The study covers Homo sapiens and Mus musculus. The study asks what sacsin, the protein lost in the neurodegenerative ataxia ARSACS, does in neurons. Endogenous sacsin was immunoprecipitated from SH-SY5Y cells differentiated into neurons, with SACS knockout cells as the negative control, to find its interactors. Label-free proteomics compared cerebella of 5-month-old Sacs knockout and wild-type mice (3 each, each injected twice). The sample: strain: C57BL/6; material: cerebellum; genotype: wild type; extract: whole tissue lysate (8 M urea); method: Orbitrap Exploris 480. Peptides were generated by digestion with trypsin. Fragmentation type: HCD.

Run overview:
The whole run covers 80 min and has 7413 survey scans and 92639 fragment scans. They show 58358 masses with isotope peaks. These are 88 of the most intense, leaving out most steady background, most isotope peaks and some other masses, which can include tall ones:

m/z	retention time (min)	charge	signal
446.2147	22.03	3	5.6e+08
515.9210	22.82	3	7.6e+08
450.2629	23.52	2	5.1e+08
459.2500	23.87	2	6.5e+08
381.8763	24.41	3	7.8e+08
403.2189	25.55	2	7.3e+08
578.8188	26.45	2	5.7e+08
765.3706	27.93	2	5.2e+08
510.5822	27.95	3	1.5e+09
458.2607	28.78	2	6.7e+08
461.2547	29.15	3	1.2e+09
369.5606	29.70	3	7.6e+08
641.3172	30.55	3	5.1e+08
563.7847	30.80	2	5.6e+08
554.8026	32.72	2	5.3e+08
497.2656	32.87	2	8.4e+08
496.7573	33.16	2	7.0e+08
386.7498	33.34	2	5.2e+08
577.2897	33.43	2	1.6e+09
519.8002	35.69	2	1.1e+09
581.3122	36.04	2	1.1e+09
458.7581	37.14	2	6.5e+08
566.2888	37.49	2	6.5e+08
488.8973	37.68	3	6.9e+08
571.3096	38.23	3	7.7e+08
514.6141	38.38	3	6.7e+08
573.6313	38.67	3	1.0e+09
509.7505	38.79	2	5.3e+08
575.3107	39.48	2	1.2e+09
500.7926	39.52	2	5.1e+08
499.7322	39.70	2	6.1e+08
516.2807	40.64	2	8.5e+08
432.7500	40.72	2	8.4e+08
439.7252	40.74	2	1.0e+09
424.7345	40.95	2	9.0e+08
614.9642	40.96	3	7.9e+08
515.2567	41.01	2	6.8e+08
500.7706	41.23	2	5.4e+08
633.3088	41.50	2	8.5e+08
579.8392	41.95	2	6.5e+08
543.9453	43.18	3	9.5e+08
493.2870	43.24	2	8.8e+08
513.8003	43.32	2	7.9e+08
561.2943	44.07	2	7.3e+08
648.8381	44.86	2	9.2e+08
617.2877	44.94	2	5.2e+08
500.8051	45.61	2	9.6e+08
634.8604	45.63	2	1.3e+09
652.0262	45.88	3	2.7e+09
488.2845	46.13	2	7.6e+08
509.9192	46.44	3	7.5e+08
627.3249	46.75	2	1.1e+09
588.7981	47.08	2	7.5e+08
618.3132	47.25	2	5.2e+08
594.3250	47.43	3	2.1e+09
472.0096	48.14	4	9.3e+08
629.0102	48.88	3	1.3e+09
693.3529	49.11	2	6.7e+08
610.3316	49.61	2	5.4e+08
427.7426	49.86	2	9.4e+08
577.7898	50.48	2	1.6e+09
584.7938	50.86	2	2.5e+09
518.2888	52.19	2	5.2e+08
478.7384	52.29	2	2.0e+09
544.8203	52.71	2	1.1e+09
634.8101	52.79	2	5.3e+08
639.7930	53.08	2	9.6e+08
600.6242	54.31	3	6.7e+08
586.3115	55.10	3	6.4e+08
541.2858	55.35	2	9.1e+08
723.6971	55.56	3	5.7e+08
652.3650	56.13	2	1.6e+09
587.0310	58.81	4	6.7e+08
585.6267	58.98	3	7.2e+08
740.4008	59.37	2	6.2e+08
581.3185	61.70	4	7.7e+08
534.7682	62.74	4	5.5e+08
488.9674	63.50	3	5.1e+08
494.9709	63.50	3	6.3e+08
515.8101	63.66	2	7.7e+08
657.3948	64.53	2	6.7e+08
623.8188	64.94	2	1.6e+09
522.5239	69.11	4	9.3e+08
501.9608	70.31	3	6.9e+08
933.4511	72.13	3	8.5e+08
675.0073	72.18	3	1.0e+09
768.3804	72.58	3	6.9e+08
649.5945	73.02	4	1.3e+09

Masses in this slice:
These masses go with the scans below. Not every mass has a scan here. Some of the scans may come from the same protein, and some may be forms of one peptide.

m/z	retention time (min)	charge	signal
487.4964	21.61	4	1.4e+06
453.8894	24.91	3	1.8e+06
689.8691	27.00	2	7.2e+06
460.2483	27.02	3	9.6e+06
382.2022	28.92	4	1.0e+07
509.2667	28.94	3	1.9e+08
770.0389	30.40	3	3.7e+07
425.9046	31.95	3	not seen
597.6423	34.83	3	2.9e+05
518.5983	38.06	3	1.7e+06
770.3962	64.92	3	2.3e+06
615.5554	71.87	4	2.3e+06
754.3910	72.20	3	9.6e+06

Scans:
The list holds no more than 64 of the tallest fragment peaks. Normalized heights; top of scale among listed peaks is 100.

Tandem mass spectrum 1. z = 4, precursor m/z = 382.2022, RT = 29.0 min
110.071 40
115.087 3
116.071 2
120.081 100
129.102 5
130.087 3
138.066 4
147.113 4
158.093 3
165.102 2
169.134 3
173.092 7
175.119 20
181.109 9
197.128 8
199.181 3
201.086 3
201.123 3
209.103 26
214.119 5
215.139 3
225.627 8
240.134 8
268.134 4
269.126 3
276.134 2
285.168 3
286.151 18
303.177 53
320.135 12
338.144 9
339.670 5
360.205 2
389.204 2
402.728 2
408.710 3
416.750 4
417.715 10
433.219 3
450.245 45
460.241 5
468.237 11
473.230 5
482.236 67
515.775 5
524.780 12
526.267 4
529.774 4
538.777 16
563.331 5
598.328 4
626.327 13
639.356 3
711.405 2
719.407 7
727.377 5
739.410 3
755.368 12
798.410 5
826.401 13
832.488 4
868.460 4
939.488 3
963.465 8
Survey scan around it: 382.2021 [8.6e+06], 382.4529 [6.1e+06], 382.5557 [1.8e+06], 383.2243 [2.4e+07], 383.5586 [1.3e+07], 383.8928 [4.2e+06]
Rank 1: HAEPSRVGELFQR, 0.99
Fragment annotation:
H immonium	110.071
F immonium	120.081
y1-NH3	158.093
internal-AE-CO	173.092
y1	175.119
a2	181.109
internal-AE	201.086
b2	209.103
y3²⁺	225.627
internal-FQ	276.134
y2-H2O	285.168
y2-NH3	286.151
y2	303.177
b3-H2O	320.135
b3	338.144
b6²⁺	339.670
b7²⁺	389.204
b8-H2O²⁺	408.710
b8²⁺	417.715
y3-NH3	433.219
y3	450.245
b9-H2O²⁺	473.230
b9²⁺	482.236
b10-H2O²⁺	529.774
b10²⁺	538.777
y4	563.331
internal-PSRVGE	626.327
b9	963.465

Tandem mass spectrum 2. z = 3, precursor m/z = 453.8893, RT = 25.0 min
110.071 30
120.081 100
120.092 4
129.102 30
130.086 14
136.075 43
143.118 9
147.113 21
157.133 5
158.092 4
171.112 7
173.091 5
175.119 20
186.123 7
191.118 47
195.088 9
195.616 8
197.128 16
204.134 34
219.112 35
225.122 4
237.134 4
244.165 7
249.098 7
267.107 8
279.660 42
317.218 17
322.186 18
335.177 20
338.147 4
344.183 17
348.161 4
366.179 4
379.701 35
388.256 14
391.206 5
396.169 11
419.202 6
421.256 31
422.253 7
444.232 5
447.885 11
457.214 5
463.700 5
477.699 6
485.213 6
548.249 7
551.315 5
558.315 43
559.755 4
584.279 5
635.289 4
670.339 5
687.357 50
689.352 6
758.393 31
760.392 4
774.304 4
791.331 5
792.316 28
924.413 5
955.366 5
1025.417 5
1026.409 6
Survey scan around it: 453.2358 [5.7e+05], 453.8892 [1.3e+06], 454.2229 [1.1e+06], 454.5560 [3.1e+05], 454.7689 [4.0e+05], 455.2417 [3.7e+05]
Rank 1: QLGHEEDYALGK, 0.99
Fragment annotation:
H immonium	110.071
y1-H2O	129.102
y1-NH3	130.086
Y immonium	136.075
y1	147.113
y2-H2O	186.123
y2	204.134
b2-NH3	225.122
y3	317.218
y4	388.256
b7-H2O²⁺	396.169
b4-NH3	419.202
p-H2O³⁺	447.885
b8-H2O²⁺	477.699
b5-NH3	548.249
y5	551.315
y10²⁺	559.755
b7-H2O	791.331
b7-NH3	792.316
y8	924.413
b8-NH3	955.366
b9-H2O	1025.417
b9-NH3	1026.409
Another precursor seems to contribute: FAEHVFR, charge 2, m/z 453.23; its peaks: y1 175.119, b2 219.112, y2 322.186, y3 421.256, b4 485.213, y4 558.315, b5 584.279, y5 687.357, y6 758.393

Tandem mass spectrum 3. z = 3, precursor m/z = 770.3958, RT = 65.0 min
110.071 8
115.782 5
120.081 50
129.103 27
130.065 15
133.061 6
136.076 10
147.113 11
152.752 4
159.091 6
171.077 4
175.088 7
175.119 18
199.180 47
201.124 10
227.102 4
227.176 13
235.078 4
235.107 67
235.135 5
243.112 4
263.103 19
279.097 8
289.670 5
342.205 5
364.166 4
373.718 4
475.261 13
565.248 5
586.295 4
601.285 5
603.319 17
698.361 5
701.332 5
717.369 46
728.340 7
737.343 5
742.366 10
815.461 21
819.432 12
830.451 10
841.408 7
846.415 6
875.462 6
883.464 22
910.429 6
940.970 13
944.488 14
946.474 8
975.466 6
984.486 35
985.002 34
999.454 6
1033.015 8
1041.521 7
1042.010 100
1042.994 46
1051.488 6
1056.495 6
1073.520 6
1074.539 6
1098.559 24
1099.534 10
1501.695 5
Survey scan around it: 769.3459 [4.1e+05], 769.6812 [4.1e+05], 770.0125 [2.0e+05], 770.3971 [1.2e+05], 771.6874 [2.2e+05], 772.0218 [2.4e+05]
Rank 1: LLDSDQELYRNFPLTISER, 0.99
Fragment annotation:
F immonium	120.081
Y immonium	136.076
y1	175.119
a2	199.180
internal-IS	201.124
b2	227.176
b3	342.205
y11²⁺	698.361
y7	815.461
y13²⁺	819.432
y14²⁺	883.464
y15²⁺	940.970
y16²⁺	984.486
y17-H2O²⁺	1033.015
y17²⁺	1042.010
y18²⁺	1098.559

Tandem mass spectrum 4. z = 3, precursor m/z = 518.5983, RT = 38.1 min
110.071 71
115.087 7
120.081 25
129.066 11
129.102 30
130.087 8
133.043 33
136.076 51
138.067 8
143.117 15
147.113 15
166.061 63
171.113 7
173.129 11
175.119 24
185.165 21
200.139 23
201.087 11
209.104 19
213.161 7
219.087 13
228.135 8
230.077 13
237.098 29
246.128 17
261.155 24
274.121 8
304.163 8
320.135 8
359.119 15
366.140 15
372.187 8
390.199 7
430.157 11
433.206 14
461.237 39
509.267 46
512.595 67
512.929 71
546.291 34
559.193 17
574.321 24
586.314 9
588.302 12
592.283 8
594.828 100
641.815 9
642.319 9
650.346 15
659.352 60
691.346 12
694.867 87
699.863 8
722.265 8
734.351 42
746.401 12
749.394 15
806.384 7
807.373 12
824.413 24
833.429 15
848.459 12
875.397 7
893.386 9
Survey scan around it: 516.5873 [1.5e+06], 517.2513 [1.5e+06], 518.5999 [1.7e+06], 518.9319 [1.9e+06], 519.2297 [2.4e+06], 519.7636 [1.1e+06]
Against scan 1, this peptide measures about 27.99 Da heavier. Recurring here: that scan's y1. Moved by the same mass: that scan's b2 to 237.098, b3 to 366.140.
Rank 1: [+27.9949]-HAEPSRVGELFQR, 0.85
Fragment annotation:
H immonium	110.071
F immonium	120.081
a1	138.067
b1	166.061
y1	175.119
internal-AE	201.087
a2	209.104
b2-H2O	219.087
b2	237.098
b3	366.140
internal-ELF	390.199
p-H2O³⁺	512.595
p-H2O³⁺ 13C	512.929
y10-NH3²⁺	586.314
y10²⁺	594.828
y11-H2O²⁺	650.346
y11²⁺	659.352
y12²⁺	694.867
y6	749.394
y7	848.459

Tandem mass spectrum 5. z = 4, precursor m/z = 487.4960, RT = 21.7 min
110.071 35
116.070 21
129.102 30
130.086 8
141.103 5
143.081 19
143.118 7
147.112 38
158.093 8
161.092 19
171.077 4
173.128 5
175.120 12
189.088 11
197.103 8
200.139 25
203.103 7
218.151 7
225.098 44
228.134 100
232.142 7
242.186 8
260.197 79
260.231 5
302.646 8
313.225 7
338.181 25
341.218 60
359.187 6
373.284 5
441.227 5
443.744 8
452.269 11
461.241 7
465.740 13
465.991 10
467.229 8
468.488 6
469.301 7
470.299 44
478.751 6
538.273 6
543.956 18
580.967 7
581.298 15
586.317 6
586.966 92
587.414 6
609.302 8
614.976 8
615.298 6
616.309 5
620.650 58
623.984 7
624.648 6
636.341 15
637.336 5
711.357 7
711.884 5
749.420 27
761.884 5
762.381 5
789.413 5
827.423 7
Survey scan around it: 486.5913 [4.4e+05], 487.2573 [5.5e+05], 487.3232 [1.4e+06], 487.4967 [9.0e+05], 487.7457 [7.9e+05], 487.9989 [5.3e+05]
Rank 1: STEAIRASREEIHEYR, 0.99
Fragment annotation:
H immonium	110.071
y1-NH3	158.093
a2	161.092
b2-H2O	171.077
y1	175.120
b2	189.088
y4²⁺	302.646
y2	338.181
y5²⁺	359.187
y15⁴⁺	465.740
y15⁴⁺ 13C	465.991
y3	467.229
y13³⁺	543.956
y14³⁺	586.966
y15³⁺	620.650

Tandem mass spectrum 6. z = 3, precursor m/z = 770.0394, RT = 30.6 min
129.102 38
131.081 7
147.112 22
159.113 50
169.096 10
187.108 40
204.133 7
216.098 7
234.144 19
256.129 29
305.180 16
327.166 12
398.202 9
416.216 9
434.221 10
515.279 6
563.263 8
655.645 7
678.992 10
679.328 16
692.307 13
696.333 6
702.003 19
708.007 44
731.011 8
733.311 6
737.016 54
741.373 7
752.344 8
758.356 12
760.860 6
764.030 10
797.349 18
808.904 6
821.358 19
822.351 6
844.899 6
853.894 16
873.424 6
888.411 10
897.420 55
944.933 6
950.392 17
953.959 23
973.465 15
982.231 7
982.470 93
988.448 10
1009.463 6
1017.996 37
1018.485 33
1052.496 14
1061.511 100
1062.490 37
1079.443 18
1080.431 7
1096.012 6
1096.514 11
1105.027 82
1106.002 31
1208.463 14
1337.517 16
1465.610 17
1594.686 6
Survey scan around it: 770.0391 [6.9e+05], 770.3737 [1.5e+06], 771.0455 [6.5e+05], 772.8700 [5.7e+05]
Rank 1: VSSAGLSLKKEEEEEEEEASK, 0.99
Fragment annotation:
y1-H2O	129.102
y1	147.112
a2	159.113
b2-H2O	169.096
b2	187.108
internal-SAG	216.098
y2	234.144
b3-H2O	256.129
y3	305.180
b4-H2O	327.166
y4-H2O	416.216
y4	434.221
b6	515.279
y5	563.263
y18³⁺	678.992
y18³⁺ 13C	679.328
y6	692.307
y19³⁺	708.007
y12²⁺	733.311
y20³⁺	737.016
p-H2O³⁺	764.030
y13²⁺	797.349
b15²⁺	808.904
y7	821.358
y14-H2O²⁺	844.899
y14²⁺	853.894
b16²⁺	873.424
y15-H2O²⁺	888.411
y15²⁺	897.420
y8	950.392
y16²⁺	953.959
y17-H2O²⁺	973.465
y17²⁺	982.470
y18-NH3²⁺	1009.463
y18²⁺	1017.996
y19-H2O²⁺	1052.496
y19²⁺	1061.511
y9	1079.443
y20-H2O²⁺	1096.012
y20-NH3²⁺	1096.514
y20²⁺	1105.027
y10	1208.463
y11	1337.517
y12	1465.610

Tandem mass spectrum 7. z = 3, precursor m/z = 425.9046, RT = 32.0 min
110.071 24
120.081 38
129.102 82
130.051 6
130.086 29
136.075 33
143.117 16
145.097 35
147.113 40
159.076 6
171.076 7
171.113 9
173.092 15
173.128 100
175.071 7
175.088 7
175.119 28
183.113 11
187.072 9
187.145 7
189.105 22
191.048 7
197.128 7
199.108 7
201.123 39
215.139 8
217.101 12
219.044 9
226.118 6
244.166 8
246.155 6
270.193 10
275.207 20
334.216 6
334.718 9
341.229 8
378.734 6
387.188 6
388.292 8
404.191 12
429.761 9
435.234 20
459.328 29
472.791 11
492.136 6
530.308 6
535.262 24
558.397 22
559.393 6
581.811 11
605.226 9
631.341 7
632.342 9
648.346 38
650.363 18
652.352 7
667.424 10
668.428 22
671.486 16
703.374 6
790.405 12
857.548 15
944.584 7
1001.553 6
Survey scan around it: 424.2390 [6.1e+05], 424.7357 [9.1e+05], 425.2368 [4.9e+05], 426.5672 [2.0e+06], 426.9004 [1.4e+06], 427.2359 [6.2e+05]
Rank 1: LCDSGELVAIKK, 0.99
Fragment annotation:
y1-H2O	129.102
y1-NH3	130.086
y1	147.113
a2	189.105
b2	217.101
y2	275.207
internal-SGEL	387.188
y3	388.292
y4	459.328
y9²⁺	472.791
y10²⁺	530.308
y5	558.397
y11²⁺	581.811
b6	605.226
y6	671.486
y8	857.548
y9	944.584

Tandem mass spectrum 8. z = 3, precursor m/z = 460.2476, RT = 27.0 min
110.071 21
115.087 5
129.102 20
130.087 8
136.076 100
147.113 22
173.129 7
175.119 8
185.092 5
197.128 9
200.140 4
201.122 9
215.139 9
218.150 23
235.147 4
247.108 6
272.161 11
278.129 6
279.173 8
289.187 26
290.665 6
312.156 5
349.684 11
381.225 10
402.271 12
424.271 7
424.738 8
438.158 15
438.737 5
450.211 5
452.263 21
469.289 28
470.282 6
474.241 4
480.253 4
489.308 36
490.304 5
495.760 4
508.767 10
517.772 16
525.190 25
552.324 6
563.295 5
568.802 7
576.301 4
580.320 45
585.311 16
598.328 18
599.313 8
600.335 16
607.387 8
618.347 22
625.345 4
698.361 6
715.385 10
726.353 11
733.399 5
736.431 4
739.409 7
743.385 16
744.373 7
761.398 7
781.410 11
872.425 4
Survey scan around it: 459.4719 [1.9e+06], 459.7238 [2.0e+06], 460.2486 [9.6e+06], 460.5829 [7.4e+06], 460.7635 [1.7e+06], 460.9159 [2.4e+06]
Rank 1: EIRAQYESLAAK, 0.99
Fragment annotation:
y1-H2O	129.102
y1-NH3	130.087
Y immonium	136.076
y1	147.113
y2-H2O	200.140
y2-NH3	201.122
a2	215.139
y2	218.150
y3-NH3	272.161
y3	289.187
b5-H2O²⁺	290.665
b3-H2O	381.225
y4	402.271
b4-H2O	452.263
internal-IRAQ	469.289
y5	489.308
y10²⁺	568.802
b5-H2O	580.320
b5	598.328
y6-H2O	600.335
y6	618.347
y11²⁺	625.345
a6	733.399
b6-H2O	743.385
b6-NH3	744.373
b6	761.398
y7	781.410
b7-H2O	872.425

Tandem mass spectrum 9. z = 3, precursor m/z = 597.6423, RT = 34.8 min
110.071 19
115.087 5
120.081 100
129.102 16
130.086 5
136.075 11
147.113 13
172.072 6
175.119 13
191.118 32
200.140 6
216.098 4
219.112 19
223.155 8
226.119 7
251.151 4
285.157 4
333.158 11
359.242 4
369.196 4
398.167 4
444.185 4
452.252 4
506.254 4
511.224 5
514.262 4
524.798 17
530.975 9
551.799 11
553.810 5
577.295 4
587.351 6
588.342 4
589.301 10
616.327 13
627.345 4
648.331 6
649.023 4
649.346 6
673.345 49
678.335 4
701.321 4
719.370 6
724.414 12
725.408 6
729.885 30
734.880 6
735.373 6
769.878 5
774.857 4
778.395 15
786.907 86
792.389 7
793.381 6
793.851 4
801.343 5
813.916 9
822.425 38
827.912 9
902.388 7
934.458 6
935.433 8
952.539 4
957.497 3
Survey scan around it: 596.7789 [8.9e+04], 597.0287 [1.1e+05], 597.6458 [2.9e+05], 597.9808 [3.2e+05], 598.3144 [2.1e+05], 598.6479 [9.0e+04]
Rank 1: FANLNEQAARSTEAIR, 0.99
Fragment annotation:
F immonium	120.081
y1	175.119
a2	191.118
b2	219.112
b3	333.158
y3	359.242
y8²⁺	452.252
y10²⁺	551.799
y11²⁺	616.327
y12²⁺	673.345
y13²⁺	729.885
y14-NH3²⁺	778.395
y14²⁺	786.907
y15-NH3²⁺	813.916
y15²⁺	822.425

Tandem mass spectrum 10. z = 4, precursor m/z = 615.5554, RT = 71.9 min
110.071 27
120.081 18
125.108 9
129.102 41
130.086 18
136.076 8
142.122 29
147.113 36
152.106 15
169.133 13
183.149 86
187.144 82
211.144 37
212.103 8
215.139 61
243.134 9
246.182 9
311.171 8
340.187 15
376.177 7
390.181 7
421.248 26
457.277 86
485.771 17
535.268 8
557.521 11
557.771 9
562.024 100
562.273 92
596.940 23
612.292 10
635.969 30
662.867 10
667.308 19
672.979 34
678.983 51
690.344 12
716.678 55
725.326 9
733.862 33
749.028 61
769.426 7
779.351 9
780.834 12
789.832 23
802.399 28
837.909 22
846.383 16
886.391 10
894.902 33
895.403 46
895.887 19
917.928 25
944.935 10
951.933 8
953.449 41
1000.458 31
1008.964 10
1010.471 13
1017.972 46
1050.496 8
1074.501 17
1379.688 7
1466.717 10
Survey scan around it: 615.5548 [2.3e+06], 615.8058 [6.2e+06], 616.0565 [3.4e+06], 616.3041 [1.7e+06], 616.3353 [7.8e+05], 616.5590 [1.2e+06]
Rank 1: LTPLEAC[+57.0215]AHSFFDELRDPNVK, 0.99
Fragment annotation:
H immonium	110.071
F immonium	120.081
y1-H2O	129.102
y1-NH3	130.086
y1	147.113
internal-PL-CO	183.149
a2	187.144
internal-PL	211.144
internal-PN	212.103
b2	215.139
internal-LE	243.134
y2	246.182
internal-PNV	311.171
internal-PLE	340.187
y7²⁺	421.248
y4	457.277
y8²⁺	485.771
y13³⁺	535.268
y19⁴⁺	562.024
y19⁴⁺ 13C	562.273
y15³⁺	612.292
y16³⁺	635.969
y17³⁺	678.983
y11²⁺	690.344
y18³⁺	716.678
y12²⁺	733.862
y19³⁺	749.028
y13²⁺	802.399
y14²⁺	837.909
y15²⁺	917.928
y16-NH3²⁺	944.935
y16²⁺	953.449
y17-H2O²⁺	1008.964
y17²⁺	1017.972
b18²⁺	1050.496
y18²⁺	1074.501
y11	1379.688
y12	1466.717

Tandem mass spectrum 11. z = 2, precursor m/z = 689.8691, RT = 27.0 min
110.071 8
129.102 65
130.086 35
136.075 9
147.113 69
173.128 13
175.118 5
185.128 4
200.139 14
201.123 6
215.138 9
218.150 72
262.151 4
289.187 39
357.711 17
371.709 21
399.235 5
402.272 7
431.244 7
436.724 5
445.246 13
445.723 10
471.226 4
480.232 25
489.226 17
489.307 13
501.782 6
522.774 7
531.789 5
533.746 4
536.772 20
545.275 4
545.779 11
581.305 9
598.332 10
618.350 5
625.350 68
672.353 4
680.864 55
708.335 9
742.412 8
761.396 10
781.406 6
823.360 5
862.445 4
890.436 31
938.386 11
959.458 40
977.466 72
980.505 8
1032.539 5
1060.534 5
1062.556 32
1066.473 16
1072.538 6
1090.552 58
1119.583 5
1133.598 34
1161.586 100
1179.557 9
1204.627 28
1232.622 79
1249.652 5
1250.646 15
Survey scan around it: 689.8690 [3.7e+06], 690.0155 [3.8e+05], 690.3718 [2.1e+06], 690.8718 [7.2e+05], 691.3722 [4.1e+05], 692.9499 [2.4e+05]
Same neutral mass as scan 8, at another charge and at about the same time. Recurring here: scan 8's y1, y2, y3, y4, y5, y6, y7 and y11²⁺.
Rank 1: EIRAQYESLAAK, 0.99
Fragment annotation:
y1-H2O	129.102
y1-NH3	130.086
Y immonium	136.075
y1	147.113
internal-LA	185.128
y2-H2O	200.139
y2-NH3	201.123
a2	215.138
y2	218.150
y3	289.187
b3	399.235
y4	402.272
b7²⁺	445.723
b8-H2O²⁺	480.232
y5	489.307
b9-H2O²⁺	536.772
b9²⁺	545.779
b10²⁺	581.305
b5	598.332
y6	618.350
y11²⁺	625.350
p-H2O²⁺	680.864
b6	761.396
y7	781.406
a7	862.445
b7	890.436
b8-H2O	959.458
b8	977.466
y9	980.505
a9	1062.556
b9-H2O	1072.538
b9	1090.552
y10-NH3	1119.583
a10	1133.598
b10	1161.586
a11	1204.627
b11	1232.622

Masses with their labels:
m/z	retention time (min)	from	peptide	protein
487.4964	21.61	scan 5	STEAIRASREEIHEYR	Ina
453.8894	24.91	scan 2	QLGHEEDYALGK	Grk2 (or a close relative)
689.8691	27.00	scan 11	EIRAQYESLAAK	Ina
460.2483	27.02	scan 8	EIRAQYESLAAK	Ina
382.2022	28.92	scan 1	HAEPSRVGELFQR	Ina
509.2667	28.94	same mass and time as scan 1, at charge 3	HAEPSRVGELFQR	Ina
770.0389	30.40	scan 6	VSSAGLSLKKEEEEEEEEASK	Ina
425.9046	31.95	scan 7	LCDSGELVAIKK	Gsk3b
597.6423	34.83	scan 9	FANLNEQAARSTEAIR	Ina
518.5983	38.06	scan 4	[+27.9949]-HAEPSRVGELFQR	Ina
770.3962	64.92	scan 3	LLDSDQELYRNFPLTISER	Grk2
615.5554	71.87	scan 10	LTPLEAC[+57.0215]AHSFFDELRDPNVK	Gsk3b
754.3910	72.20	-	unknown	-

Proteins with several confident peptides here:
- Scans 1, 4, 5, 6, 8, 9 and 11: 5 peptides of Alpha-internexin (Ina, P46660). These scans cover residues 133-145, 267-278, 291-316 and 439-459 of its 501 residues.
- Scans 2 and 3: 2 peptides of Beta-adrenergic receptor kinase 1 (Grk2, Q99MK8). These scans cover residues 498-516 and 546-557 of its 689 residues. 1 of the peptides could also come from a close relative.
- Scans 7 and 10: 2 peptides of Glycogen synthase kinase-3 beta (Gsk3b, Q9WV60). These scans cover residues 75-86 and 329-349 of its 420 residues.